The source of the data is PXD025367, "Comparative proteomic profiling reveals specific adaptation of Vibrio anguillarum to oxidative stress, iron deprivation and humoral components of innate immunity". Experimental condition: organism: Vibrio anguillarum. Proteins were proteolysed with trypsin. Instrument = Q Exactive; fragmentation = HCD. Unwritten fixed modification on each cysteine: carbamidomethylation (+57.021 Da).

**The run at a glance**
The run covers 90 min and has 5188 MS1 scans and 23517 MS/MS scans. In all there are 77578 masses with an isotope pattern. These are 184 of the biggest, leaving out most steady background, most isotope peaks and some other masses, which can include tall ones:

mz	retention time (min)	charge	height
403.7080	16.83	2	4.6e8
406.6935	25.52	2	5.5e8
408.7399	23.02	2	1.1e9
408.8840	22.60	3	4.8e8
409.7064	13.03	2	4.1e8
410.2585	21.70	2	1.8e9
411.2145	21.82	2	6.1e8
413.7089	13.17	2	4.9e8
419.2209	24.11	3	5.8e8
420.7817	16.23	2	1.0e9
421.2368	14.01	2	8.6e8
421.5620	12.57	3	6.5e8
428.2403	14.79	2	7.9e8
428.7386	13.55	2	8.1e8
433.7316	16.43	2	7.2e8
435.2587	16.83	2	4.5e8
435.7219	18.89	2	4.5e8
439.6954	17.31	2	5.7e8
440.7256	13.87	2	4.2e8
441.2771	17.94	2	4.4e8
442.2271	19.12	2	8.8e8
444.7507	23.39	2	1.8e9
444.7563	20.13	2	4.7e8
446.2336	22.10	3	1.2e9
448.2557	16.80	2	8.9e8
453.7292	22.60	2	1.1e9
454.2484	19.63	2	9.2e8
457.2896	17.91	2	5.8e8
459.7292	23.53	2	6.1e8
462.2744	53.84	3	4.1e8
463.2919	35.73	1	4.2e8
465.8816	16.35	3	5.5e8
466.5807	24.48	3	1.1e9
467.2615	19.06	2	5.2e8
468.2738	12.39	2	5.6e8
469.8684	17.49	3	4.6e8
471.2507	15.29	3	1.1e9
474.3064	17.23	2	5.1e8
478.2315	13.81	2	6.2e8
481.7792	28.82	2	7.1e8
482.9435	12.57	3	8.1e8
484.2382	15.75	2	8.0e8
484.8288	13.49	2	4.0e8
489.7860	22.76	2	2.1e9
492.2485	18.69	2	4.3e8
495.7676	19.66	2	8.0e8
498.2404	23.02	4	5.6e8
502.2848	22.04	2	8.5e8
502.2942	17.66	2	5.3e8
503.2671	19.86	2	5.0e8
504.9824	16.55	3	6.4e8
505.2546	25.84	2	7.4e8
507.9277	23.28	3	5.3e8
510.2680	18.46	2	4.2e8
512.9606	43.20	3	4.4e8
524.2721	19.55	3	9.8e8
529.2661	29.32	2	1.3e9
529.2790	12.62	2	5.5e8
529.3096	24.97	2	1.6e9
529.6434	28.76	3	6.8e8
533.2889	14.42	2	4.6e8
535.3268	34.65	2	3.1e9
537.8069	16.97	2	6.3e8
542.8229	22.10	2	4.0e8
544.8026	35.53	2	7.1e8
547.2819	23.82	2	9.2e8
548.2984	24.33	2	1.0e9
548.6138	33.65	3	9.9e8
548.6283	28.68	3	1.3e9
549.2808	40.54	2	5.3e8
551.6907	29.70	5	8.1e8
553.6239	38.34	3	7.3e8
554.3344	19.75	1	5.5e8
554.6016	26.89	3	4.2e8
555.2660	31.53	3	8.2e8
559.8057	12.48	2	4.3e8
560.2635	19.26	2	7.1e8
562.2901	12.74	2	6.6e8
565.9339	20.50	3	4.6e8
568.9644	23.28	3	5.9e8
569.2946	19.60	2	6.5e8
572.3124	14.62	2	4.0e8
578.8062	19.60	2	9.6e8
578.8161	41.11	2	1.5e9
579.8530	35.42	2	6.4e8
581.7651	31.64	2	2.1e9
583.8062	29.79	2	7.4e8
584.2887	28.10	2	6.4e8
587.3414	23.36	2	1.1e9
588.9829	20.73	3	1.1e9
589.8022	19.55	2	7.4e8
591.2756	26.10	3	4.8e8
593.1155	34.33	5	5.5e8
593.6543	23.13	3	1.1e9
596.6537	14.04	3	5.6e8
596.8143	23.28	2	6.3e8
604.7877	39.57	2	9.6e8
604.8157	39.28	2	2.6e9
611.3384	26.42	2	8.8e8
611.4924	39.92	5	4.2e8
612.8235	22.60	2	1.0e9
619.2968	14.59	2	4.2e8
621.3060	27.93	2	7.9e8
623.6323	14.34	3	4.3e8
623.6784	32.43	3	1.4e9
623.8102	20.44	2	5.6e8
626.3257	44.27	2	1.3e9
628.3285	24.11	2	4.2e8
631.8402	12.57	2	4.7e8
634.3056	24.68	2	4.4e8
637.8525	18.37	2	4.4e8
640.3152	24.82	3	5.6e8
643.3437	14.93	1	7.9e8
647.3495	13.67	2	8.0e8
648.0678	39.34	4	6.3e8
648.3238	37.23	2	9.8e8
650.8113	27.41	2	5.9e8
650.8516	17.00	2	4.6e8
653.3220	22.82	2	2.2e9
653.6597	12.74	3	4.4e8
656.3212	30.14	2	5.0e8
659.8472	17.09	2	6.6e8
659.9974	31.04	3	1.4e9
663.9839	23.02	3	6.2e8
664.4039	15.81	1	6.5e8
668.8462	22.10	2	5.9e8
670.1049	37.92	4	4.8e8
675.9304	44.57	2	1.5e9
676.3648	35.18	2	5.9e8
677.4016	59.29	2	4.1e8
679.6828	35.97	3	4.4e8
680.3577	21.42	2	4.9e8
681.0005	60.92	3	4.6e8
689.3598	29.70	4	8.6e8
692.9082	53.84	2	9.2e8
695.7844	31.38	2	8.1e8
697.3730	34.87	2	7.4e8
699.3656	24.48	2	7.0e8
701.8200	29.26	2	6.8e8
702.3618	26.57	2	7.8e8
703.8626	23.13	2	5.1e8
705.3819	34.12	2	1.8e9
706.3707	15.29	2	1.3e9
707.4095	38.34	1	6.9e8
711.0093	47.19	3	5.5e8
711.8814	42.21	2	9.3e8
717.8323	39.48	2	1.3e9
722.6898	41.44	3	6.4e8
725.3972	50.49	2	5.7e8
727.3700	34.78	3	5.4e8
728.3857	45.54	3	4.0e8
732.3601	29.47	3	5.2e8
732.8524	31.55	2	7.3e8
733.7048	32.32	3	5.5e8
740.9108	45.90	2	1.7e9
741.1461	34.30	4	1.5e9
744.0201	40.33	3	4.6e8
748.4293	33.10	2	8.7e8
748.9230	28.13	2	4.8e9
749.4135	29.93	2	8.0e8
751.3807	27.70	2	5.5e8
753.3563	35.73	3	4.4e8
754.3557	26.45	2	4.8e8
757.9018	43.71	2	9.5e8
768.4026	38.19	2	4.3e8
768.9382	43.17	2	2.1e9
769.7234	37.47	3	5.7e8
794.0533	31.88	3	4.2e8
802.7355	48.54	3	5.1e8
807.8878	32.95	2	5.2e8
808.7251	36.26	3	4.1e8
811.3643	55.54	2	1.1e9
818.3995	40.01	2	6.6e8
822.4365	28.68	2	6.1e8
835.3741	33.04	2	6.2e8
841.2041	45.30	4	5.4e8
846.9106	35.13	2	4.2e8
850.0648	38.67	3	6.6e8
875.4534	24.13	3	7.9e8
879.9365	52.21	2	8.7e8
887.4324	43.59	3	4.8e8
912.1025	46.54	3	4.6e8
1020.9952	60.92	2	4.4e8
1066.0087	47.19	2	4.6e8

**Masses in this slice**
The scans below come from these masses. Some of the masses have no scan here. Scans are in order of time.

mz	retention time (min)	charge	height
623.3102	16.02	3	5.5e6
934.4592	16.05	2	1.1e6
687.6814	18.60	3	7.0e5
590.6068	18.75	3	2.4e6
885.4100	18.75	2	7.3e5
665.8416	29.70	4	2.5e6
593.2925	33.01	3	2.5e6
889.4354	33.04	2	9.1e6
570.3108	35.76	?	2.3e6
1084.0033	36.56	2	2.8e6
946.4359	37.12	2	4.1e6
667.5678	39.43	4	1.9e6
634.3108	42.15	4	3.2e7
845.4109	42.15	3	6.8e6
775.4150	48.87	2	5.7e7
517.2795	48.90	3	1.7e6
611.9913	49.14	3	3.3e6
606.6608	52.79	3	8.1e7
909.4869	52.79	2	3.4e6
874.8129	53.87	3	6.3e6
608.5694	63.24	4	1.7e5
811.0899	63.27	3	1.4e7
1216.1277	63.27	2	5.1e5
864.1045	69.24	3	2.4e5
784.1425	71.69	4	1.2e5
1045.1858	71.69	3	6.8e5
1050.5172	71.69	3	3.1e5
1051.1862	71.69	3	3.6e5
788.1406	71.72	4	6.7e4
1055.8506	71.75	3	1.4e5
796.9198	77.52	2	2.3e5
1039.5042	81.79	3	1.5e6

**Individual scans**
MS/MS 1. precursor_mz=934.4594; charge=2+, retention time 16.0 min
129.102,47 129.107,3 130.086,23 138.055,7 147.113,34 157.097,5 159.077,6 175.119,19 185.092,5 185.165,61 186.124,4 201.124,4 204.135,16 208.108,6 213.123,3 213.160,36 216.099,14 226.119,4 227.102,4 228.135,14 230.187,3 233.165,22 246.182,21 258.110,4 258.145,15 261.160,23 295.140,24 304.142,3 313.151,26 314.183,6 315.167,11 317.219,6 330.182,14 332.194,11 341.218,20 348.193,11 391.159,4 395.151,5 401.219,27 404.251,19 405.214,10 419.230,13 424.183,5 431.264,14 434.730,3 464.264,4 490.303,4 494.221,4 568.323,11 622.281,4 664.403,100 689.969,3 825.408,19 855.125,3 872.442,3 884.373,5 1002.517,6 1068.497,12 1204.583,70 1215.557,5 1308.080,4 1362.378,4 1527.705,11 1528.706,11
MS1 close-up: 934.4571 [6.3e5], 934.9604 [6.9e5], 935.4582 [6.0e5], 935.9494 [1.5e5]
Suggested sequence: LVQPSQFGGEPCHVQGK (99%)
Ions assigned:
- 185.17: a(2)
- 129.10: y(1)-H2O
- 213.16: b(2)
- 147.11: y(1)
- 313.15: internal-QPS
- 295.14: internal-QPS-H2O
- 130.09: y(1)-NH3
- 341.22: b(3)
- 825.41: y(7)
- 204.14: y(2)
- 431.26: y(4)
- 1068.50: y(10)
- 315.17: y(3)-NH3
- 1528.71: y(14) M+1
- 332.19: y(3)
- 568.32: y(5)
- 1527.71: y(14)
- 314.18: y(3)-H2O
- 395.15: internal-PCH
- 1215.56: y(11)
- 391.16: internal-FGGE
- 622.28: internal-PCHVQ
- 494.22: internal-PCHV
- 186.12: y(2)-H2O

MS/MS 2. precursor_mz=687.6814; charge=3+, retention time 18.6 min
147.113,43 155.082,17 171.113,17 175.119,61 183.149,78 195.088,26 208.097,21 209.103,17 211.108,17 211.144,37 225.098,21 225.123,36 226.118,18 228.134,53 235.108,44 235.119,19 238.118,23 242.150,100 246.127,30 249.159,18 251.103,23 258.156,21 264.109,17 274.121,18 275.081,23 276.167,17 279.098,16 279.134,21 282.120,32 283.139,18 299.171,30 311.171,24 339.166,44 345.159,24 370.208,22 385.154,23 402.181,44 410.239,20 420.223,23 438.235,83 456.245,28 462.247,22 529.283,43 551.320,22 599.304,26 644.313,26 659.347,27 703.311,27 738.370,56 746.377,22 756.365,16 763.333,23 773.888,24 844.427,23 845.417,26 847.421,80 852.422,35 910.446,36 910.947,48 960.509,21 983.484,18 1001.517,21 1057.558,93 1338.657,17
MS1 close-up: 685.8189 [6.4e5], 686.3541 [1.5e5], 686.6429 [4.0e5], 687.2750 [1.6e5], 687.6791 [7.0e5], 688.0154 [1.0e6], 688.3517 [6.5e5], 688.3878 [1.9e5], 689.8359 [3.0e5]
Suggested sequence: LQCLAHGSHPITFHWTR (99%)
Ions assigned:
- 242.15: b(2)
- 1057.56: y(8)
- 847.42: y(6)
- 175.12: y(1)
- 738.37: y(12)^2
- 910.95: y(15)^2 M+1
- 402.18: b(3)
- 529.28: y(8)^2
- 910.45: y(15)^2
- 225.12: b(2)-NH3
- 282.12: internal-HGS
- 599.30: y(4)
- 773.89: y(13)^2
- 345.16: internal-CLA
- 385.15: b(3)-NH3
- 462.25: y(3)
- 746.38: y(5)
- 960.51: y(7)
- 258.16: y(2)-H2O
- 264.11: internal-HGS-H2O
- 276.17: y(2)

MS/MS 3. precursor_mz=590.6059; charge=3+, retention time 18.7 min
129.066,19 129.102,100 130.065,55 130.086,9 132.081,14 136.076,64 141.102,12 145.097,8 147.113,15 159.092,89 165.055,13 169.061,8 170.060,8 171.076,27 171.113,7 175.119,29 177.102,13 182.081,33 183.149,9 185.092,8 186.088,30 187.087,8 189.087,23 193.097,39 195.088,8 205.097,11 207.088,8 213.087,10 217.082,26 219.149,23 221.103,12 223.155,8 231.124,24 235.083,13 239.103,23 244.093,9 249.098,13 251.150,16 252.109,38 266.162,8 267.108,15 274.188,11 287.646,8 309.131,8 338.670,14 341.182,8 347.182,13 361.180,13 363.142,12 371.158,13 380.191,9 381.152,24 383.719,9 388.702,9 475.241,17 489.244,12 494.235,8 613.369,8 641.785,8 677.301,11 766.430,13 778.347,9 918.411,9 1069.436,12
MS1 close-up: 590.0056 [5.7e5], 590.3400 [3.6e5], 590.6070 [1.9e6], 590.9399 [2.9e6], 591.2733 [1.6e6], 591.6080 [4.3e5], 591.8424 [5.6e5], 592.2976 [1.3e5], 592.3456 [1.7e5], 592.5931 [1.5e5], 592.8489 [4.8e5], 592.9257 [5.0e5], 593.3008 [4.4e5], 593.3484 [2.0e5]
Suggested sequence: KHNHGFMWNEHLGY (95%)
Ions assigned:
- 159.09: Imm-W
- 136.08: Imm-Y
- 182.08: y(1)
- 381.15: internal-NEH
- 239.10: y(2)
- 361.18: b(6)^2
- 489.24: y(4)
- 363.14: internal-NEH-H2O
- 918.41: y(7)
- 380.19: internal-EHL
- 494.24: internal-NEHL
- 266.16: b(2)
- 309.13: internal-NHG
- 287.65: b(5)^2

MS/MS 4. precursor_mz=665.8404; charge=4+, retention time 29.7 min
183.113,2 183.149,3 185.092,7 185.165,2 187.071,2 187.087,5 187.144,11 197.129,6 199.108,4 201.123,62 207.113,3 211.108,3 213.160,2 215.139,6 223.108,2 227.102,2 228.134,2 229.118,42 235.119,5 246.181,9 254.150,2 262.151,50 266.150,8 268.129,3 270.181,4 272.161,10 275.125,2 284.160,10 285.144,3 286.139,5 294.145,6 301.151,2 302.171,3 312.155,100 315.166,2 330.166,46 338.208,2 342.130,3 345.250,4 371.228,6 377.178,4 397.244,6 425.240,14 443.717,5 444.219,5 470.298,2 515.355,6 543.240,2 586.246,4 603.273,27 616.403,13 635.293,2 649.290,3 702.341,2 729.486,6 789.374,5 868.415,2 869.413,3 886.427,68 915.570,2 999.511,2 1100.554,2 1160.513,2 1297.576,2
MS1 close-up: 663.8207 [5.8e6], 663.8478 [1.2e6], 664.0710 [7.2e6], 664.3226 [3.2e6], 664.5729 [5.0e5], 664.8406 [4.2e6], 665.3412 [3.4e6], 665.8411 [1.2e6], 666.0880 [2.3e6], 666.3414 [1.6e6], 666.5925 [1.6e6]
Suggested sequence: KGDGSYGAWTHHPTSYWLTGLVVK (90%)
Ions assigned:
- 616.40: y(6)
- 246.18: y(2)
- 515.36: y(5)
- 729.49: y(7)
- 345.25: y(3)
- 649.29: b(12)^2
- 1160.51: b(11)
- 1297.58: b(12)
- 301.15: b(3)
- 915.57: y(8)
- 223.11: b(5)^2

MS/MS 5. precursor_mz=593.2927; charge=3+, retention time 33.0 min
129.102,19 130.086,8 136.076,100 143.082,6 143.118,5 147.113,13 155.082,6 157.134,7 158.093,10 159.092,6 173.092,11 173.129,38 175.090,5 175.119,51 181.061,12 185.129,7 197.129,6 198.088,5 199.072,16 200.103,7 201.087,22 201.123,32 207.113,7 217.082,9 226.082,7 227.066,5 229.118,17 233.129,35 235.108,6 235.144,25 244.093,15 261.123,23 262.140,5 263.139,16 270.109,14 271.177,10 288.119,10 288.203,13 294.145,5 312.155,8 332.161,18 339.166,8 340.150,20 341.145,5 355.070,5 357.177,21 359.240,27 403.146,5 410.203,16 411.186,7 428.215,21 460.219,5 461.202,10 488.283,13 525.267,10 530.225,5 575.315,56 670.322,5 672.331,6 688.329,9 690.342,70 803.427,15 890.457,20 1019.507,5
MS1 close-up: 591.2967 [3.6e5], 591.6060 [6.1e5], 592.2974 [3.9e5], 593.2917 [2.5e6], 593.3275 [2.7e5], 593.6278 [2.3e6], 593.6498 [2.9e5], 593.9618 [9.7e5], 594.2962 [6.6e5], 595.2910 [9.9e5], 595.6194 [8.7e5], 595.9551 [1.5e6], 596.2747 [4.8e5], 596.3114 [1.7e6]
Suggested sequence: QDLAPYAESLDSEALR (99%)
Ions assigned:
- 136.08: Imm-Y
- 690.34: y(6)
- 575.32: y(5)
- 175.12: y(1)
- 173.13: internal-SL-CO
- 233.13: internal-PY-CO
- 201.12: internal-SL
- 359.24: y(3)
- 261.12: internal-PY
- 201.09: internal-AE
- 428.22: b(4)
- 357.18: b(3)
- 890.46: y(8)
- 340.15: b(3)-NH3
- 332.16: internal-APY
- 229.12: internal-DL
- 410.20: b(4)-H2O
- 199.07: internal-ES-H2O
- 244.09: b(2)
- 803.43: y(7)
- 270.11: internal-AES-H2O
- 488.28: y(4)
- 288.20: y(2)
- 173.09: internal-AE-CO
- 525.27: b(5)
- 271.18: y(2)-NH3
- 288.12: internal-AES
- 461.20: internal-PYAE
- 158.09: y(1)-NH3
- 217.08: internal-ES
- 688.33: b(6)
- 339.17: b(3)-H2O
- 207.11: internal-YA-CO
- 226.08: b(2)-H2O
- 157.13: internal-LA-CO
- 411.19: b(4)-NH3
- 185.13: internal-LA
- 235.11: internal-YA
- 672.33: y(6)-H2O
- 670.32: b(6)-H2O
- 1019.51: y(9)
- 403.15: internal-DSEA
- 227.07: b(2)-NH3

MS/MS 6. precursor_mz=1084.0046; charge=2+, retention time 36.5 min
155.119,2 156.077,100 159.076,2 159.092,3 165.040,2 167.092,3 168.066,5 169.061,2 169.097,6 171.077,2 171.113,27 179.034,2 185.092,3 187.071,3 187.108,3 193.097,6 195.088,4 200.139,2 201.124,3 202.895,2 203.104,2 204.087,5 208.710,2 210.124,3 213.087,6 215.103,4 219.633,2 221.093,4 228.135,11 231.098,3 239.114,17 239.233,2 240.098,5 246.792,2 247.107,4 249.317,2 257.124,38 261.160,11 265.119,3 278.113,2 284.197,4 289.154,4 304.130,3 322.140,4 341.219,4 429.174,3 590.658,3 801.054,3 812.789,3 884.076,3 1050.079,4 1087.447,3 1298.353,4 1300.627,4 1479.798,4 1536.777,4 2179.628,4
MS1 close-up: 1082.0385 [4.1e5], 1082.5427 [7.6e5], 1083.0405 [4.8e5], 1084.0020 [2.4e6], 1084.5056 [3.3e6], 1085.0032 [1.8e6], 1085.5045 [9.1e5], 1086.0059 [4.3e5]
Suggested sequence: GILGYTEQQVVSSDFNGDTH (45%) / another sequence or form (55%)
Ions assigned:
- 156.08: y(1)
- 257.12: y(2)
- 171.11: b(2)
- 239.11: y(2)-H2O
- 228.14: internal-QV
- 213.09: internal-TE-H2O
- 169.10: internal-VS-H2O
- 193.10: internal-GY-CO
- 221.09: internal-GY
- 341.22: b(4)
- 284.20: b(3)
- 322.14: internal-GYT
- 247.11: internal-YT-H2O
- 429.17: y(4)
- 265.12: internal-YT
- 304.13: internal-GYT-H2O
- 187.11: internal-VS
- 231.10: internal-TE
- 203.10: internal-TE-CO
- 200.14: internal-QV-CO

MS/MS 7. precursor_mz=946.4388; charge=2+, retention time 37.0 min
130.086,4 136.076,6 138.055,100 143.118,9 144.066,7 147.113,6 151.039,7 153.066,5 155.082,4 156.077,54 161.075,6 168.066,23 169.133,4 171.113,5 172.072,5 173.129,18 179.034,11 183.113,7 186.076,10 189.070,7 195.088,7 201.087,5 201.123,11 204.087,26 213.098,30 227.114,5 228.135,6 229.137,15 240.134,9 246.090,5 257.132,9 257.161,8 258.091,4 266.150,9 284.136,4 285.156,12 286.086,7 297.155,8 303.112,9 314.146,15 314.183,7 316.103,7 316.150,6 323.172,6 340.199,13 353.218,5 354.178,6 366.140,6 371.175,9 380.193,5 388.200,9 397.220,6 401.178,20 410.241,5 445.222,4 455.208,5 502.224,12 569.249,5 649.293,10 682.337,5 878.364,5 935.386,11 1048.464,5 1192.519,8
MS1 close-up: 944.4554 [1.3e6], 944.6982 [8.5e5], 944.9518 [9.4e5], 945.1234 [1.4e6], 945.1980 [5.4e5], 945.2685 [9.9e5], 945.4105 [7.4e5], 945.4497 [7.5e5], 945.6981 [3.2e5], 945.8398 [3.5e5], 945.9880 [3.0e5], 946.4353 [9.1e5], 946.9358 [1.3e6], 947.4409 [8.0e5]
Suggested sequence: GMGGLGGGLGSLGGGDFTSTGH (99%)
Ions assigned:
- 156.08: y(1)
- 213.10: y(2)
- 401.18: y(4)
- 314.15: y(3)
- 502.22: y(5)
- 285.16: internal-GGLG
- 935.39: y(10)
- 649.29: y(6)
- 303.11: b(4)
- 1192.52: y(13)
- 195.09: y(2)-H2O
- 189.07: b(2)
- 161.08: a(2)
- 228.14: internal-GGL
- 569.25: b(8)-H2O
- 246.09: b(3)
- 682.34: b(9)-H2O
- 878.36: y(9)
- 172.07: internal-GGG
- 455.21: b(6)-H2O
- 1048.46: y(11)

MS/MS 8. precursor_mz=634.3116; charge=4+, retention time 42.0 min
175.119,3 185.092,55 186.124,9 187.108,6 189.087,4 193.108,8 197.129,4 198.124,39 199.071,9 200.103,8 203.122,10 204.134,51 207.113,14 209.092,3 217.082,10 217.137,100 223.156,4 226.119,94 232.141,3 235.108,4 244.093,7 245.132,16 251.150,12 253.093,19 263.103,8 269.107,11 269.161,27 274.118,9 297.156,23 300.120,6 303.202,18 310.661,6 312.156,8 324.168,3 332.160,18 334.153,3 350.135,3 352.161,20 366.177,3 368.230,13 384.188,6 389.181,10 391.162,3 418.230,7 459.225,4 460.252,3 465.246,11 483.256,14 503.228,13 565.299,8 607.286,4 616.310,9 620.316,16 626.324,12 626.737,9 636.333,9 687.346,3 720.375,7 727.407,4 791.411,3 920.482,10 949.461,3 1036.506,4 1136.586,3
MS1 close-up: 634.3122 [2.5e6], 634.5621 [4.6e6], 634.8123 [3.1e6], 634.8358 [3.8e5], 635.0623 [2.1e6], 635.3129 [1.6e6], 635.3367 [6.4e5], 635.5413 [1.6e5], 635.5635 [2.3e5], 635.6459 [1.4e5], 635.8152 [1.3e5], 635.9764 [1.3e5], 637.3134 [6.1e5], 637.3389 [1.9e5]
Suggested sequence: IMPQASFDQLHMVSETVHDVLH (90%)
Ions assigned:
- 217.14: a(2)
- 269.16: y(2)
- 297.16: internal-PQA
- 352.16: internal-VHD
- 620.32: y(5)
- 245.13: b(2)
- 483.26: y(4)
- 368.23: y(3)
- 251.15: y(2)-H2O
- 465.25: y(4)-H2O
- 384.19: internal-PQAS
- 310.66: y(5)^2
- 1036.51: y(9)
- 350.14: internal-SFD
- 391.16: internal-FDQ

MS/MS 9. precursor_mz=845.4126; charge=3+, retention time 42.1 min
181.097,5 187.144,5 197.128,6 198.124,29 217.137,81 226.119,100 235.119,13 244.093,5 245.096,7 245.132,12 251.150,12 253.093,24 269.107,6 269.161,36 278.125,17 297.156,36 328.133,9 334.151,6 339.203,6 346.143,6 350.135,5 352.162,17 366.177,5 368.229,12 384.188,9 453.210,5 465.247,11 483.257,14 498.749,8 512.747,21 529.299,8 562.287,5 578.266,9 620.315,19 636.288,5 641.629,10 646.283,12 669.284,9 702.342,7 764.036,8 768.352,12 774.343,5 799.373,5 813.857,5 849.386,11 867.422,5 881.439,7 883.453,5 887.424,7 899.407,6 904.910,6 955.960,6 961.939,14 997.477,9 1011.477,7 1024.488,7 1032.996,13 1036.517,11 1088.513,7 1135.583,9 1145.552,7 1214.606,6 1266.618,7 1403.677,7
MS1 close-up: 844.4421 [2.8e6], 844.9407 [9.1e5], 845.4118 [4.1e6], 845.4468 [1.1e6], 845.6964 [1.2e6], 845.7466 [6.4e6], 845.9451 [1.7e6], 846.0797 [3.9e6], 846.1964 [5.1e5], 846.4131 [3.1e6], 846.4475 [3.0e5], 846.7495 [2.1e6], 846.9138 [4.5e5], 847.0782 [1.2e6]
Same neutral mass as scan 8, at another charge and at about the same time. The peaks in common include scan 8's b(2), y(2), y(3), y(4), y(5) and y(9).
Suggested sequence: IMPQASFDQLHMVSETVHDVLH (99%)
Ions assigned:
- 217.14: a(2)
- 269.16: y(2)
- 297.16: internal-PQA
- 620.32: y(5)
- 352.16: internal-VHD
- 483.26: y(4)
- 1033.00: y(18)^2
- 251.15: y(2)-H2O
- 646.28: internal-PQASFD
- 245.13: b(2)
- 368.23: y(3)
- 1036.52: y(9)
- 465.25: y(4)-H2O
- 849.39: b(15)-NH3^2
- 997.48: y(17)^2
- 384.19: internal-PQAS
- 1135.58: y(10)
- 764.04: y(20)^3
- 702.34: y(12)^2
- 1024.49: y(18)-NH3^2
- 1145.55: y(20)^2
- 1266.62: y(11)
- 1403.68: y(12)
- 1088.51: y(19)-NH3^2
- 453.21: internal-TVHD
- 350.14: internal-SFD

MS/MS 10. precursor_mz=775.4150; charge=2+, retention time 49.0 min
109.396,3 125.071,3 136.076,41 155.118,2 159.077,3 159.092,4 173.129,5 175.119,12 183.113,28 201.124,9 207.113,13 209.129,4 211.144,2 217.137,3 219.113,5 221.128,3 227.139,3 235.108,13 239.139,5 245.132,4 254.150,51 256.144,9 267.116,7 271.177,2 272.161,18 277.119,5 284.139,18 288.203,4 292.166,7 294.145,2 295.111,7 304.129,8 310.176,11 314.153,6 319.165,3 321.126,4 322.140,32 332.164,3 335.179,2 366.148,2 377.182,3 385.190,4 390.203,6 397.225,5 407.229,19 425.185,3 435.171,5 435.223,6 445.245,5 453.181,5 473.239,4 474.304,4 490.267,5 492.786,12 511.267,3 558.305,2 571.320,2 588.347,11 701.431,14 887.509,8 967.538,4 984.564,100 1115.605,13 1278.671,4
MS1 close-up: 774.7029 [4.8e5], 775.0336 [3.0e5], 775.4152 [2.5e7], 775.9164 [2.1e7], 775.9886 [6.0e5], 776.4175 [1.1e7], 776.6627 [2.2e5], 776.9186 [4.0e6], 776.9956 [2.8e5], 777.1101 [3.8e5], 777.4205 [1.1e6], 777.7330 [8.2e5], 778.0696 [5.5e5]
Suggested sequence: LSAYMPWINSVLR (99%)
Ions assigned:
- 984.56: y(8)
- 254.15: b(3)-H2O
- 136.08: Imm-Y
- 322.14: internal-SAY
- 183.11: b(2)-H2O
- 407.23: a(4)
- 272.16: b(3)
- 284.14: internal-PW
- 701.43: y(6)
- 207.11: internal-AY-CO
- 1115.61: y(9)
- 235.11: internal-AY
- 175.12: y(1)
- 492.79: y(8)^2
- 588.35: y(5)
- 201.12: b(2)
- 256.14: internal-PW-CO
- 887.51: y(7)
- 304.13: internal-SAY-H2O
- 295.11: internal-YM
- 267.12: internal-YM-CO
- 435.22: b(4)
- 173.13: a(2)
- 397.23: internal-PWI
- 453.18: internal-SAYM
- 474.30: y(4)
- 1278.67: y(10)
- 159.09: Imm-W
- 967.54: y(8)-NH3
- 288.20: y(2)
- 511.27: internal-PWIN
- 159.08: internal-SA
- 366.15: internal-AYM
- 558.31: y(9)^2
- 571.32: y(5)-NH3
- 271.18: y(2)-NH3

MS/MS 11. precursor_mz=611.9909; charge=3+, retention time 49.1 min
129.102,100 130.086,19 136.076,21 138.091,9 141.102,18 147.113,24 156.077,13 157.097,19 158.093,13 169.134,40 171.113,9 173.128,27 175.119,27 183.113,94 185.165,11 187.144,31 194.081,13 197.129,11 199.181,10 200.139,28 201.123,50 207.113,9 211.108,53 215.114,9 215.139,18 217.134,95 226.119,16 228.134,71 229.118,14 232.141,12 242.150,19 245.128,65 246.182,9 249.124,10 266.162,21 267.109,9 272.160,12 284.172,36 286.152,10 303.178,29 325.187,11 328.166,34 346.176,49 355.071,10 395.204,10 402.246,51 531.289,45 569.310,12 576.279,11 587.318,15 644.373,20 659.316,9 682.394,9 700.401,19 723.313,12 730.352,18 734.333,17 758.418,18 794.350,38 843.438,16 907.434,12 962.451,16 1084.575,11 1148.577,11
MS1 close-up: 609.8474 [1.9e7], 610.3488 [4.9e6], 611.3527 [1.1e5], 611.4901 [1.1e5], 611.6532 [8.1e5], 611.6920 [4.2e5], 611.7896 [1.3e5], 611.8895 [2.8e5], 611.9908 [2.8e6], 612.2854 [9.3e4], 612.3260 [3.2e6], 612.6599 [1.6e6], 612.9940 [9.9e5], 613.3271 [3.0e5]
Suggested sequence: LNPFTLGALIAM[+15.9949]YEHK (99%)
Ions assigned:
- 129.10: y(1)-H2O
- 228.13: b(2)
- 211.11: b(2)-NH3
- 346.18: internal-PFT
- 794.35: y(6)
- 284.17: y(2)
- 328.17: internal-PFT-H2O
- 200.14: a(2)
- 147.11: y(1)
- 266.16: y(2)-H2O
- 136.08: Imm-Y
- 242.15: internal-LGA
- 130.09: y(1)-NH3
- 730.35: y(6)-CH4SO
- 843.44: y(7)-CH4SO
- 587.32: internal-PFTLGA
- 272.16: internal-TLG
- 907.43: y(7)
- 723.31: y(5)
- 1084.58: y(10)-CH4SO
- 1148.58: y(10)
- 325.19: b(3)
- 576.28: y(4)
- 395.20: y(3)-H2O
- 659.32: y(5)-CH4SO
- 207.11: y(3)^2
Likely co-fragmented peptide: DLKDFDLDINLEVAGR (3+), giving y(1) 175.12, b(2) 229.12, y(2) 232.14, y(3) 303.18, y(4) 402.25, y(5) 531.29, y(6) 644.37, b(6) 734.33, y(7) 758.42, b(8) 962.45

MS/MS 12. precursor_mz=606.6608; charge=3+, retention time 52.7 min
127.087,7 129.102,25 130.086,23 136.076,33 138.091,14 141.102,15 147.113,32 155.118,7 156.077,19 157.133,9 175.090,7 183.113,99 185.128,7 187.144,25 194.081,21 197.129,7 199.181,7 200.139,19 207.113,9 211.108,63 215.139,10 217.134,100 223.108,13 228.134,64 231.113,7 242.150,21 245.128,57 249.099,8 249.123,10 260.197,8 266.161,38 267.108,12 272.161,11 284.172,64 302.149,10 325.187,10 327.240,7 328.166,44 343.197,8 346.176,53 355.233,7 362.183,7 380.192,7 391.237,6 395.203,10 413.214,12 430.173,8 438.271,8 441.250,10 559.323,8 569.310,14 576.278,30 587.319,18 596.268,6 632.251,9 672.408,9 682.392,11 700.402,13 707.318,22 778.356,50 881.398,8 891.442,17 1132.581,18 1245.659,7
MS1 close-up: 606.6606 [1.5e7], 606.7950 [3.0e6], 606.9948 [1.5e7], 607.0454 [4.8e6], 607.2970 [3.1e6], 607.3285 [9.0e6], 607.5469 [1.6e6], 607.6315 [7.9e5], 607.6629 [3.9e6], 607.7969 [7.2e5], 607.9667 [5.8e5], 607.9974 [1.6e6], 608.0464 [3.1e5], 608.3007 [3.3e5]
Against scan 11, the neutral mass is about 15.99 Da lighter. Recurring here: that scan's b(2), b(3), y(1), y(2), y(3)^2 and y(4). Shifted by that mass: that scan's y(5) to 707.32, y(6) to 778.36, y(7) to 891.44, y(10) to 1132.58.
Suggested sequence: LNPFTLGALIAMYEHK (99%)
Ions assigned:
- 228.13: b(2)
- 284.17: y(2)
- 211.11: b(2)-NH3
- 346.18: internal-PFT
- 778.36: y(6)
- 328.17: internal-PFT-H2O
- 266.16: y(2)-H2O
- 136.08: Imm-Y
- 147.11: y(1)
- 576.28: y(4)
- 129.10: y(1)-H2O
- 130.09: y(1)-NH3
- 707.32: y(5)
- 242.15: internal-LGA
- 200.14: a(2)
- 587.32: internal-PFTLGA
- 1132.58: y(10)
- 891.44: y(7)
- 413.21: y(3)
- 272.16: internal-TLG
- 395.20: y(3)-H2O
- 325.19: b(3)
- 207.11: y(3)^2
- 343.20: internal-TLGA
- 430.17: internal-YEH
- 1245.66: y(11)
- 355.23: internal-LGAL

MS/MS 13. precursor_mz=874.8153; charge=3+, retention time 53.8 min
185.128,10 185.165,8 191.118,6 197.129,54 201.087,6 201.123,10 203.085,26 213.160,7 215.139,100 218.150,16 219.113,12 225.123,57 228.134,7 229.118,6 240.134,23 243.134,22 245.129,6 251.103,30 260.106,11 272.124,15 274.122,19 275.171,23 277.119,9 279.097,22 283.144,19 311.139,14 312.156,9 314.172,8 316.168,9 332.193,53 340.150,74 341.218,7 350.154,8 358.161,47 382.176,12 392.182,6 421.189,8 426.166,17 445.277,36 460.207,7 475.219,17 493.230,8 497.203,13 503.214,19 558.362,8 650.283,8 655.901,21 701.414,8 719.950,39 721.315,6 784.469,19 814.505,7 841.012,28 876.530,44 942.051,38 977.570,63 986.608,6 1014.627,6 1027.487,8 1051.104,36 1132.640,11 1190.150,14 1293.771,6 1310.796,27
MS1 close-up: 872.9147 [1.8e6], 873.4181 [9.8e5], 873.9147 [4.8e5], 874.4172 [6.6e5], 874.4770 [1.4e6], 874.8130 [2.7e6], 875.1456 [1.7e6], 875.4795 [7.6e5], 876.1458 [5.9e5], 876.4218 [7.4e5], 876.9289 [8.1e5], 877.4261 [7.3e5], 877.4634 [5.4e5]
Suggested sequence: ELDYFAMALEKPARPFLAILGGAK isolated at M+1 (99%)
Ions assigned:
- 215.14: a(2)
- 340.15: b(3)-H2O
- 977.57: y(19)^2
- 225.12: b(2)-H2O
- 332.19: y(4)
- 358.16: b(3)
- 876.53: y(17)^2
- 719.95: y(14)^2
- 942.05: y(18)^2
- 445.28: y(5)
- 1051.10: y(20)^2
- 251.10: internal-DY-CO
- 841.01: y(16)^2
- 1310.80: y(13)
- 203.09: internal-AM
- 275.17: y(3)
- 279.10: internal-DY
- 243.13: b(2)
- 655.90: y(13)^2
- 274.12: internal-AMA
- 784.47: y(15)^2
- 283.14: internal-YF-CO
- 503.21: b(4)-H2O
- 426.17: internal-DYF
- 218.15: y(2)
- 311.14: internal-YF
- 1190.15: y(22)^2
- 497.20: internal-DYFA
- 219.11: internal-FA
- 382.18: internal-YFA
- 1132.64: y(21)^2
- 185.13: internal-AL
- 201.12: y(2)-NH3
- 316.17: internal-MAL
- 558.36: y(6)
- 314.17: internal-ALE
- 421.19: internal-FAMA
- 650.28: b(5)-H2O
- 350.15: internal-FAM
- 228.13: internal-LGG
- 341.22: internal-ILGG
- 229.12: internal-LD
- 191.12: internal-FA-CO
- 392.18: internal-LDY
- 721.32: b(6)-H2O
- 986.61: y(10)
- 245.13: internal-PF
- 1293.77: y(13)-NH3

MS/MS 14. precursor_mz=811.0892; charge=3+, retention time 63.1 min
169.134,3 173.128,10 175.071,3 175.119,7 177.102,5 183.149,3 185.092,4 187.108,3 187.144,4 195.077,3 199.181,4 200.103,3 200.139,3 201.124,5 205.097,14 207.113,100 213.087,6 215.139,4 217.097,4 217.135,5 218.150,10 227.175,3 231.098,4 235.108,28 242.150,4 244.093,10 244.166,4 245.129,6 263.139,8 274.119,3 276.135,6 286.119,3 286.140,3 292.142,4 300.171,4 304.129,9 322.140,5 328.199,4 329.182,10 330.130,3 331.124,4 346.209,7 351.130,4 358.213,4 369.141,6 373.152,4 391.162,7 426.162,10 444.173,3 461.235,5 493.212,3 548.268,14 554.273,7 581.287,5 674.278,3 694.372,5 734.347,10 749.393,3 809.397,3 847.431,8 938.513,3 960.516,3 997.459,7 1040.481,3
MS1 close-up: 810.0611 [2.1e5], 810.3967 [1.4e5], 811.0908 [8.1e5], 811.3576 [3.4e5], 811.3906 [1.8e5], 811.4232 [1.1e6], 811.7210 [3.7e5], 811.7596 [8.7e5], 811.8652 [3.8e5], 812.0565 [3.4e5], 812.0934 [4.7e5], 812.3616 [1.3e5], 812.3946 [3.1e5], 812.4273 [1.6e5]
Suggested sequence: SFSSFSALRPFLMILWSDQAK (99%)
Ions assigned:
- 207.11: a(2)
- 235.11: b(2)
- 548.27: y(5)
- 244.09: internal-DQ
- 734.35: y(6)
- 218.15: y(2)
- 329.18: y(3)-NH3
- 304.13: b(3)-H2O
- 847.43: y(7)
- 346.21: y(3)
- 391.16: b(4)-H2O
- 245.13: internal-PF
- 461.24: y(4)
- 322.14: b(3)
- 201.12: y(2)-NH3
- 217.14: internal-PF-CO
- 328.20: y(3)-H2O
- 331.12: internal-SDQ
- 358.21: internal-PFL
- 300.17: internal-LW
- 199.18: internal-IL-CO
- 217.10: b(2)-H2O
- 960.52: y(8)
- 200.14: y(2)-H2O
- 274.12: internal-WS
- 938.51: y(16)^2
- 175.07: internal-SS
- 227.18: internal-IL
- 200.10: internal-QA
Likely co-fragmented peptide: FGADSFGMDLGAFMR (2+), giving y(1) 175.12, b(2) 205.10, b(3) 276.14, y(5) 581.29, y(6) 694.37, y(7) 809.40, y(9) 997.46

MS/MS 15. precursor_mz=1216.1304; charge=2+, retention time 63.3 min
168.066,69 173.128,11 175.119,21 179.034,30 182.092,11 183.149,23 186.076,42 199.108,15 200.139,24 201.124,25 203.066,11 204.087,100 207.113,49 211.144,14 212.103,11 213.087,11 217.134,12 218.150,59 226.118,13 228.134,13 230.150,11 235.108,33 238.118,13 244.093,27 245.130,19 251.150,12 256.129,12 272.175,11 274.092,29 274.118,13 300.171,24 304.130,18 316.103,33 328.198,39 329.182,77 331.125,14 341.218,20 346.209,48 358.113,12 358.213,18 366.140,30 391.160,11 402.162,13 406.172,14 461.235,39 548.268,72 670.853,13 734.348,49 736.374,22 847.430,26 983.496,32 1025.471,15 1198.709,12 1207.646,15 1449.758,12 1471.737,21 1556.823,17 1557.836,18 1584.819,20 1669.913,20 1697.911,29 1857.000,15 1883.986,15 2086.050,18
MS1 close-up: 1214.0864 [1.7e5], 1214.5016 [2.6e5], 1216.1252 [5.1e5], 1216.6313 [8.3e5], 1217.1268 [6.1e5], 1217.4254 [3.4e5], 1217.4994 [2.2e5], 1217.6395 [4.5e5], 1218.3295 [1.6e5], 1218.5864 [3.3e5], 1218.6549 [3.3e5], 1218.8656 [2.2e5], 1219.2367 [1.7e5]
The same neutral mass as scan 14, at another charge and at about the same time. Recurring here: that scan's b(2), y(2), y(3), y(4), y(5), y(6) and y(7).
Suggested sequence: SFSSFSALRPFLMILWSDQAK (99%)
Ions assigned:
- 329.18: y(3)-NH3
- 548.27: y(5)
- 218.15: y(2)
- 734.35: y(6)
- 207.11: a(2)
- 346.21: y(3)
- 461.24: y(4)
- 328.20: y(3)-H2O
- 235.11: b(2)
- 983.50: b(9)
- 1697.91: b(15)
- 244.09: internal-DQ
- 847.43: y(7)
- 201.12: y(2)-NH3
- 300.17: internal-LW
- 200.14: y(2)-H2O
- 736.37: b(13)^2
- 1471.74: b(13)
- 1584.82: b(14)
- 1669.91: a(15)
- 245.13: internal-PF
- 1557.84: a(14) M+1
- 358.21: internal-PFL
- 2086.05: b(18)
- 304.13: b(3)-H2O
- 1556.82: a(14)
- 1883.99: b(16)
- 331.13: internal-SDQ
- 402.16: internal-SDQA
- 274.12: internal-WS
- 670.85: b(12)^2
- 217.13: internal-PF-CO
- 391.16: b(4)-H2O
- 203.07: internal-SD
- 272.18: internal-LW-CO

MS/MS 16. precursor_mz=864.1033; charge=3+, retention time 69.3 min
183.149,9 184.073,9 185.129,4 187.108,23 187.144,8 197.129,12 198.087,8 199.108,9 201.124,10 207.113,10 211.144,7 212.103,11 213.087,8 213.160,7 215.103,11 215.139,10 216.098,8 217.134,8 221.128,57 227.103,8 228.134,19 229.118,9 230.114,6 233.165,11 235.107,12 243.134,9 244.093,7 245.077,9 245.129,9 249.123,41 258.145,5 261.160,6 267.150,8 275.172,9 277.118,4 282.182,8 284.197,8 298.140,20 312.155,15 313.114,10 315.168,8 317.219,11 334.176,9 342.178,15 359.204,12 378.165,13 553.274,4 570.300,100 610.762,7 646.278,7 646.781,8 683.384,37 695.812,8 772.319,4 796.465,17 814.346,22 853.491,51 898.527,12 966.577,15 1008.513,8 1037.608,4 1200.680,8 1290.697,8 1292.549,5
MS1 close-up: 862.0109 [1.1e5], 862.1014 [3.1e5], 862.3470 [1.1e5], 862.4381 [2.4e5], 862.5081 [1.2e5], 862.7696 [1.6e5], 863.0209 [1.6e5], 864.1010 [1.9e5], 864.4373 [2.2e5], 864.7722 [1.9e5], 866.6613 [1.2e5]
Suggested sequence: TFEPEAMEVDAAVYALGLLPNPSR (90%)
Ions assigned:
- 570.30: y(5)
- 221.13: a(2)
- 853.49: y(8)
- 249.12: b(2)
- 683.38: y(6)
- 187.11: internal-VD-CO
- 298.14: internal-PEA
- 796.47: y(7)
- 966.58: y(9)
- 342.18: y(3)-NH3
- 378.17: b(3)
- 359.20: y(3)
- 235.11: internal-YA
- 212.10: internal-PN
- 215.10: internal-VD
- 207.11: internal-YA-CO
- 201.12: internal-EV-CO
- 245.13: y(2)-NH3
- 229.12: internal-EV
- 334.18: internal-AVY
- 183.15: internal-LP-CO
- 199.11: internal-EP-CO
- 227.10: internal-EP
- 284.20: internal-LGL
- 1200.68: y(11)
- 211.14: internal-LP
- 185.13: internal-AL
- 1037.61: y(10)
- 553.27: y(5)-NH3
- 277.12: internal-FE

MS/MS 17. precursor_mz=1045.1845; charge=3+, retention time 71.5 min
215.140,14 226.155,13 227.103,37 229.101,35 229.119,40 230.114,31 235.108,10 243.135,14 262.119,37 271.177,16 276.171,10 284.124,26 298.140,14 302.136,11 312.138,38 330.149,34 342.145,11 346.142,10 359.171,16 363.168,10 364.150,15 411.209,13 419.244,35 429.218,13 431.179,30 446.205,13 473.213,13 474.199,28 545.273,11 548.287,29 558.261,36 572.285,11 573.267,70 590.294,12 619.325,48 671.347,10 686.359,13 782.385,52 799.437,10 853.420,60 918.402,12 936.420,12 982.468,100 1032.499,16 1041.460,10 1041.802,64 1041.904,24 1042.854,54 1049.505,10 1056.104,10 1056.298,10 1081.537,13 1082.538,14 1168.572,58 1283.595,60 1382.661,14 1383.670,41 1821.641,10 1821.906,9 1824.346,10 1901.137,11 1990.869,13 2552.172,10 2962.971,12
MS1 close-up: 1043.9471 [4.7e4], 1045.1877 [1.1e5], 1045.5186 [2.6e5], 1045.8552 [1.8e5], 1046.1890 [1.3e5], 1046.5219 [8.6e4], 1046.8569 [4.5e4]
Suggested sequence: QTFNVDTFKPMTVEIVDSVEAYAEMLR (90%)
Ions assigned:
- 982.47: y(8)
- 573.27: b(5)-NH3
- 1283.60: y(11)
- 853.42: y(7)
- 1168.57: y(10)
- 782.39: y(6)
- 619.33: y(5)
- 229.12: internal-VE
- 312.14: internal-PMT-H2O
- 262.12: internal-FN
- 558.26: internal-PMTVE
- 229.10: internal-PM
- 419.24: y(3)
- 330.15: internal-PMT
- 230.11: b(2)
- 431.18: internal-DSVE
- 548.29: y(4)
- 474.20: b(4)-NH3
- 284.12: internal-VDS-H2O
- 271.18: y(2)-NH3
- 359.17: b(3)-H2O
- 364.15: internal-DTF
- 1082.54: y(19)-NH3^2
- 1382.66: y(12)
- 243.14: internal-EI
- 215.14: internal-EI-CO
- 1081.54: b(9)
- 429.22: internal-PMTV
- 226.16: internal-KP
- 473.21: b(4)-H2O
- 590.29: b(5)
- 572.29: b(5)-H2O
- 302.14: internal-VDS
- 671.35: internal-PMTVEI
- 346.14: internal-DTF-H2O
- 235.11: internal-AY
- 276.17: internal-FK
- 363.17: internal-TFN

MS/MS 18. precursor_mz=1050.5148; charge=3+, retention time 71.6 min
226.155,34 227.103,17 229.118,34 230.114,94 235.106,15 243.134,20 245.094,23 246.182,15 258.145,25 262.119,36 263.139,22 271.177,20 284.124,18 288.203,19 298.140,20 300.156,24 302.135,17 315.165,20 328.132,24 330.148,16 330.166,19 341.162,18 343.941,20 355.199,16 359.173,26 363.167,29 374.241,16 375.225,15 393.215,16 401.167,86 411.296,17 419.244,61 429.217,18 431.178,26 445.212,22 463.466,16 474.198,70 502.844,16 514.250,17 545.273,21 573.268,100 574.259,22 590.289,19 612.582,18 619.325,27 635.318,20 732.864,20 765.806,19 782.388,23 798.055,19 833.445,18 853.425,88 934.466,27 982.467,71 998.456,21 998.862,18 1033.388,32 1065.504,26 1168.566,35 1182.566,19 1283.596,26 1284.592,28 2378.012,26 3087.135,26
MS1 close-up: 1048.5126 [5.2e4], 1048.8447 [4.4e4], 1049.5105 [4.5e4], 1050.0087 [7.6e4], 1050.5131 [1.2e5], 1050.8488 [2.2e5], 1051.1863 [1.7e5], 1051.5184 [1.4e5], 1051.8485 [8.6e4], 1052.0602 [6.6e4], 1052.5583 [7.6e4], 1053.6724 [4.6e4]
Compared with scan 17, the neutral mass is about 15.99 Da heavier. Shared peaks include scan 17's b(5), y(3), y(5), y(6), y(7), y(8), y(10) and y(11).
Suggested sequence: QTFNVDTFKPM[+15.9949]TVEIVDSVEAYAEMLR (90%)
Ions assigned:
- 573.27: b(5)-NH3
- 230.11: b(2)
- 853.43: y(7)
- 982.47: y(8)
- 474.20: b(4)-NH3
- 419.24: y(3)
- 1168.57: y(10)
- 363.17: internal-TFN
- 1284.59: y(11) M+1
- 619.33: y(5)
- 1283.60: y(11)
- 359.17: b(3)-H2O
- 431.18: internal-DSVE
- 300.16: internal-VEA
- 782.39: y(6)
- 445.21: internal-PM[+15.9949]TV
- 271.18: y(2)-NH3
- 330.17: internal-TVE
- 288.20: y(2)
- 590.29: b(5)
- 284.12: internal-VDS-H2O
- 302.14: internal-VDS

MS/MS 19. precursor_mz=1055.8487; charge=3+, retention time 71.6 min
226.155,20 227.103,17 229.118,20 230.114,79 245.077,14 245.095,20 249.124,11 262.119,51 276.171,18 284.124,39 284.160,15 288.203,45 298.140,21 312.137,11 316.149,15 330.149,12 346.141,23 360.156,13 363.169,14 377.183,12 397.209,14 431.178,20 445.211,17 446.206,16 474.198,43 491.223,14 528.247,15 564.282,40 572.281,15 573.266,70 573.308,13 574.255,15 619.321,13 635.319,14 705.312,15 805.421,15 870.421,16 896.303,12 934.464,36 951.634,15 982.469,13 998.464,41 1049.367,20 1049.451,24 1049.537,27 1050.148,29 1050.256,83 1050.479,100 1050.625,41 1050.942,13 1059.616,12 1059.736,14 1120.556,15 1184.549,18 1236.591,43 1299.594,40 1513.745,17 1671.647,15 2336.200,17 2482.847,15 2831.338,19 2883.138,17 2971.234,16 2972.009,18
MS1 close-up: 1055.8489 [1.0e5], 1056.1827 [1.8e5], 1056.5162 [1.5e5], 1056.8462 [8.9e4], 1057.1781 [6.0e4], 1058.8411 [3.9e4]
Compared with scan 18, this peptide measures about 16.00 Da heavier. The peaks in common include scan 18's b(2) and y(2). Moved by the same mass: scan 18's y(5) to 635.32, y(8) to 998.46, y(10) to 1184.55, y(11) to 1299.59.
Suggested sequence: QTFNVDTFKPM[+15.9949]TVEIVDSVEAYAEM[+15.9949]LR (90%)
Ions assigned:
- 230.11: b(2)
- 573.27: b(5)-NH3
- 288.20: y(2)
- 474.20: b(4)-NH3
- 998.46: y(8)
- 564.28: y(4)
- 1299.59: y(11)
- 934.46: y(8)-CH4SO
- 346.14: internal-PM[+15.9949]T
- 298.14: internal-VDT-H2O
- 431.18: internal-DSVE
- 1184.55: y(10)
- 445.21: internal-PM[+15.9949]TV
- 870.42: y(15)^2
- 805.42: y(7)-CH4SO
- 574.26: internal-PM[+15.9949]TVE
- 316.15: internal-VDT
- 705.31: b(6)
- 572.28: b(5)-H2O
- 635.32: y(5)
- 491.22: b(4)
- 363.17: internal-TFN
- 360.16: b(3)-NH3
- 982.47: b(17)-H2O^2
- 377.18: b(3)

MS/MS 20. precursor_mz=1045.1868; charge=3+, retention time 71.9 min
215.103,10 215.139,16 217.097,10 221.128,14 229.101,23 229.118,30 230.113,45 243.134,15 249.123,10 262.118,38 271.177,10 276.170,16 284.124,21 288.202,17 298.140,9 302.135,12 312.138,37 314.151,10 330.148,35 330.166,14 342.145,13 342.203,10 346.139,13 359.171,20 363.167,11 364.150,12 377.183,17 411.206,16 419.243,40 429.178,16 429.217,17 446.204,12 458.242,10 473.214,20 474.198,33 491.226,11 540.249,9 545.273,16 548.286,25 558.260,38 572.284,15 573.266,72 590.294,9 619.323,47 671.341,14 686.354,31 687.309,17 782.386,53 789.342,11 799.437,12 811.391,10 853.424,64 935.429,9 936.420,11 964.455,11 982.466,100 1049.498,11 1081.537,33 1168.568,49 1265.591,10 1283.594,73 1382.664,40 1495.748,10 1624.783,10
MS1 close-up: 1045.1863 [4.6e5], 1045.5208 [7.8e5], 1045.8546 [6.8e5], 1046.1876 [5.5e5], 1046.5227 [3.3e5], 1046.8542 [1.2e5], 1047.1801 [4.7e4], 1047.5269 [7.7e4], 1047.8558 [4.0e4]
Same precursor as scan 17 and at about the same time. Recurring here: that scan's y(4), y(5), y(6), y(7), y(8), y(10), y(11) and y(12).
Suggested sequence: QTFNVDTFKPMTVEIVDSVEAYAEMLR (90%)
Ions assigned:
- 982.47: y(8)
- 1283.59: y(11)
- 573.27: b(5)-NH3
- 853.42: y(7)
- 782.39: y(6)
- 1168.57: y(10)
- 619.32: y(5)
- 230.11: b(2)
- 419.24: y(3)
- 1382.66: y(12)
- 262.12: internal-FN
- 558.26: internal-PMTVE
- 312.14: internal-PMT-H2O
- 330.15: internal-PMT
- 474.20: b(4)-NH3
- 1081.54: b(9)
- 229.12: internal-VE
- 548.29: y(4)
- 229.10: internal-PM
- 284.12: internal-VDS-H2O
- 359.17: b(3)-H2O
- 473.21: b(4)-H2O
- 429.22: internal-PMTV
- 687.31: b(6)-H2O
- 377.18: b(3)
- 288.20: y(2)
- 215.14: internal-EI-CO
- 276.17: internal-FK
- 243.13: internal-EI
- 572.28: b(5)-H2O
- 221.13: internal-TF-CO
- 671.34: internal-PMTVEI
- 330.17: internal-TVE
- 346.14: internal-DTF-H2O
- 302.14: internal-VDS
- 364.15: internal-DTF
- 964.46: y(8)-H2O
- 363.17: internal-TFN
- 491.23: b(4)
- 789.34: b(7)-NH3
- 249.12: internal-TF
- 1624.78: y(14)
- 458.24: internal-KPMT
- 1495.75: y(13)
- 1265.59: y(11)-H2O
- 342.20: internal-VEI
- 271.18: y(2)-NH3
- 215.10: internal-VD
- 590.29: b(5)
- 935.43: b(8)-H2O

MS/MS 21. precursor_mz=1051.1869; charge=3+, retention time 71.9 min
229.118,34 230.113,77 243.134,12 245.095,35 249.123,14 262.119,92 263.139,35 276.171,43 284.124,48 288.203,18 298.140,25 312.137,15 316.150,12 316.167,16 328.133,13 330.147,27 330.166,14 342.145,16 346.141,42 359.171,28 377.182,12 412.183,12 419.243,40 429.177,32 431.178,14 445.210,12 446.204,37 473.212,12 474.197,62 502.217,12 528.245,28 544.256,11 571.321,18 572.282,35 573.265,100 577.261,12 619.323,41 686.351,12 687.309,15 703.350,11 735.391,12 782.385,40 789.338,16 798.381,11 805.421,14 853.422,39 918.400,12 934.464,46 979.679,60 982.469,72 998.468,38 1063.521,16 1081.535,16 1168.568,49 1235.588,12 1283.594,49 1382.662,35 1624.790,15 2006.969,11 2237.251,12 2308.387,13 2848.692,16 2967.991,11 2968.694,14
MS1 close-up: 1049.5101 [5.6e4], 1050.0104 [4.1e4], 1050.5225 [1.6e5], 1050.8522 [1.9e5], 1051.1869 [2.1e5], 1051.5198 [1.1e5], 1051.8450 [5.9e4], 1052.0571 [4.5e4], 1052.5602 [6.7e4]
Suggested sequence: QTFNVDTFKPM[+15.9949]TVEIVDSVEAYAEMLR isolated at M+2 (99%)
Ions assigned:
- 573.27: b(5)-NH3
- 262.12: internal-FN
- 230.11: b(2)
- 982.47: y(8)
- 474.20: b(4)-NH3
- 1283.59: y(11)
- 1168.57: y(10)
- 276.17: internal-FK
- 346.14: internal-PM[+15.9949]T
- 619.32: y(5)
- 782.39: y(6)
- 419.24: y(3)
- 853.42: y(7)
- 245.10: internal-PM[+15.9949]
- 572.28: b(5)-H2O
- 1382.66: y(12)
- 229.12: internal-VE
- 359.17: b(3)-H2O
- 298.14: internal-VDT-H2O
- 288.20: y(2)
- 1063.52: b(9)-H2O
- 789.34: b(7)-NH3
- 1081.54: b(9)
- 1624.79: y(14)
- 687.31: b(6)-H2O
- 431.18: internal-DSVE
- 249.12: internal-TF
- 330.17: internal-TVE
- 328.13: internal-PM[+15.9949]T-H2O
- 377.18: b(3)
- 445.21: internal-PM[+15.9949]TV
- 243.13: internal-EI
- 316.15: internal-VDT
- 473.21: b(4)-H2O

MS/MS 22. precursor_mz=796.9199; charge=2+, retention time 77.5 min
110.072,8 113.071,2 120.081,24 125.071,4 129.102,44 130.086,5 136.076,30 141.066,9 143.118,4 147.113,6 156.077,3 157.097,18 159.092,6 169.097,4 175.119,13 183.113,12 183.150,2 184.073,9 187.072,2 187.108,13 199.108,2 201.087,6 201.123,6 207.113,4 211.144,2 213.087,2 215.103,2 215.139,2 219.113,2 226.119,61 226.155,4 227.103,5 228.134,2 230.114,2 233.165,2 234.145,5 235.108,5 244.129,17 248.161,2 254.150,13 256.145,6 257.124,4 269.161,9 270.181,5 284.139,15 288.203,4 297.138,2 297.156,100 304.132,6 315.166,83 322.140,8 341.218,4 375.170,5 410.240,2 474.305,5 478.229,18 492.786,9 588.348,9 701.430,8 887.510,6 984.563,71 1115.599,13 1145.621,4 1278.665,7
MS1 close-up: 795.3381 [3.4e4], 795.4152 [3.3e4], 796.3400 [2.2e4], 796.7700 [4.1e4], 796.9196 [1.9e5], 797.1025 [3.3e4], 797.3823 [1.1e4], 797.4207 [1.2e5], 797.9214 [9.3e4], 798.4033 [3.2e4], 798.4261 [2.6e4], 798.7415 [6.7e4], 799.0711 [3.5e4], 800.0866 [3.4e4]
Against scan 10, this peptide measures about 43.01 Da heavier. The peaks in common include scan 10's y(4), y(5), y(6), y(7), y(8), y(8)^2, y(9) and y(10). Shifted by that mass: that scan's b(2) to 244.13, b(3) to 315.17, b(4) to 478.23.
Suggested sequence: [+43.0058]-LSAYMPWINSVLR (90%)
Ions assigned:
- 297.16: b(3)-H2O
- 315.17: b(3)
- 984.56: y(8)
- 226.12: b(2)-H2O
- 129.10: a(1)
- 136.08: Imm-Y
- 157.10: b(1)
- 478.23: b(4)
- 244.13: b(2)
- 284.14: internal-PW
- 175.12: y(1)
- 1115.60: y(9)
- 187.11: internal-SV
- 588.35: y(5)
- 492.79: y(8)^2
- 322.14: internal-SAY
- 701.43: y(6)
- 1278.67: y(10)
- 159.09: Imm-W
- 256.15: internal-PW-CO
- 887.51: y(7)
- 235.11: internal-AY
- 474.31: y(4)
- 288.20: y(2)
- 207.11: internal-AY-CO
- 169.10: internal-SV-H2O
- 228.13: internal-IN

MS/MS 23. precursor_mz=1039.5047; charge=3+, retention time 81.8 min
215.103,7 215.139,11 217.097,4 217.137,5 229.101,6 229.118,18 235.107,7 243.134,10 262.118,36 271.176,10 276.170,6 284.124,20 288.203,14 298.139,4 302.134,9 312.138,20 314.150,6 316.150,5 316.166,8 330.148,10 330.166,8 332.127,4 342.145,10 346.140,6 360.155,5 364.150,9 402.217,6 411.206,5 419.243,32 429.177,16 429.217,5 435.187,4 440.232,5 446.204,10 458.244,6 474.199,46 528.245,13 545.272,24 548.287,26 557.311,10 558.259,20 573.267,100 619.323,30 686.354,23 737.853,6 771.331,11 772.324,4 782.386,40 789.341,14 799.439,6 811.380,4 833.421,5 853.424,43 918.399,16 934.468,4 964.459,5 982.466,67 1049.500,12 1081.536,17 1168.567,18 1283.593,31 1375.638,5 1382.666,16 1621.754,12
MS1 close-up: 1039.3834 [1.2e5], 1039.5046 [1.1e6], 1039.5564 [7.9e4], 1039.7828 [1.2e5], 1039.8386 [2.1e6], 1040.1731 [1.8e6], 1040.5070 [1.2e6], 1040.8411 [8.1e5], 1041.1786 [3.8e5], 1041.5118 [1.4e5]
Relative to scan 17, this peptide measures about 17.04 Da lighter. The peaks in common include scan 17's y(4), y(5), y(6), y(7), y(8), y(10), y(11) and y(12). Shifted by that mass: that scan's b(5) to 573.27.
Suggested sequence: [-17.0265]-QTFNVDTFKPMTVEIVDSVEAYAEMLR (99%)
Ions assigned:
- 573.27: b(5)
- 982.47: y(8)
- 474.20: b(4)
- 853.42: y(7)
- 782.39: y(6)
- 262.12: internal-FN
- 419.24: y(3)
- 1283.59: y(11)
- 619.32: y(5)
- 548.29: y(4)
- 545.27: a(5)
- 284.12: internal-VDS-H2O
- 558.26: internal-PMTVE
- 312.14: internal-PMT-H2O
- 1168.57: y(10)
- 229.12: internal-VE
- 1081.54: y(9)
- 918.40: b(8)-H2O
- 1382.67: y(12)
- 789.34: b(7)
- 288.20: y(2)
- 1621.75: b(14)
- 215.14: internal-EI-CO
- 771.33: b(7)-H2O
- 243.13: internal-EI
- 342.15: b(3)-H2O
- 446.20: a(4)
- 271.18: y(2)-NH3
- 330.15: internal-PMT
- 364.15: internal-DTF
- 302.13: internal-VDS
- 330.17: internal-TVE
- 215.10: internal-VD
- 235.11: internal-AY
- 737.85: b(13)-H2O^2
- 346.14: internal-DTF-H2O
- 402.22: y(3)-NH3
- 458.24: internal-KPMT
- 276.17: internal-FK
- 229.10: internal-PM
- 429.22: internal-PMTV
- 1375.64: b(12)-H2O
- 964.46: y(8)-H2O
- 360.16: b(3)
- 316.15: internal-VDT
- 332.13: internal-AEM
- 298.14: internal-VDT-H2O
- 435.19: internal-EAYA
- 811.38: b(14)^2

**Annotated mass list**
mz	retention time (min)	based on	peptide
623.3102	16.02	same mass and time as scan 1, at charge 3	LVQPSQFGGEPCHVQGK
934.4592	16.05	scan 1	LVQPSQFGGEPCHVQGK
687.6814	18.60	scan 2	LQCLAHGSHPITFHWTR
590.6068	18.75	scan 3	KHNHGFMWNEHLGY
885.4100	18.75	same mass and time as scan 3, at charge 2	KHNHGFMWNEHLGY
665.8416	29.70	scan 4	KGDGSYGAWTHHPTSYWLTGLVVK
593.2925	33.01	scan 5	QDLAPYAESLDSEALR
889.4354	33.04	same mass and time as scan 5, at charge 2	QDLAPYAESLDSEALR
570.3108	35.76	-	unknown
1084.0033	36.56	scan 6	GILGYTEQQVVSSDFNGDTH (only a guess)
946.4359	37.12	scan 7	GMGGLGGGLGSLGGGDFTSTGH
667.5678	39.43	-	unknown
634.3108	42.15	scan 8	IMPQASFDQLHMVSETVHDVLH
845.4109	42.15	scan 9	IMPQASFDQLHMVSETVHDVLH
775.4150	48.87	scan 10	LSAYMPWINSVLR
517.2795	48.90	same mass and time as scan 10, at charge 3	LSAYMPWINSVLR
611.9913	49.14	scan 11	LNPFTLGALIAM[+15.9949]YEHK
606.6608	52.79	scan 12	LNPFTLGALIAMYEHK
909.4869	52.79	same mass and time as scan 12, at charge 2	LNPFTLGALIAMYEHK
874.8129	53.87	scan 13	ELDYFAMALEKPARPFLAILGGAK isolated at M+1
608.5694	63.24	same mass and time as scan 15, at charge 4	SFSSFSALRPFLMILWSDQAK
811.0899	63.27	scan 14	SFSSFSALRPFLMILWSDQAK
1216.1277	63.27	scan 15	SFSSFSALRPFLMILWSDQAK
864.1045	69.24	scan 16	TFEPEAMEVDAAVYALGLLPNPSR
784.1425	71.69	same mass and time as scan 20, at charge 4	QTFNVDTFKPMTVEIVDSVEAYAEMLR
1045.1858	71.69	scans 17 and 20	QTFNVDTFKPMTVEIVDSVEAYAEMLR
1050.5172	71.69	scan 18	QTFNVDTFKPM[+15.9949]TVEIVDSVEAYAEMLR
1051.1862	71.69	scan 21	QTFNVDTFKPM[+15.9949]TVEIVDSVEAYAEMLR isolated at M+2
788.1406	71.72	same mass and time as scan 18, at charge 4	QTFNVDTFKPM[+15.9949]TVEIVDSVEAYAEMLR
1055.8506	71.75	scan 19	QTFNVDTFKPM[+15.9949]TVEIVDSVEAYAEM[+15.9949]LR
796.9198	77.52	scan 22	[+43.0058]-LSAYMPWINSVLR
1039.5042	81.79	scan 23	[-17.0265]-QTFNVDTFKPMTVEIVDSVEAYAEMLR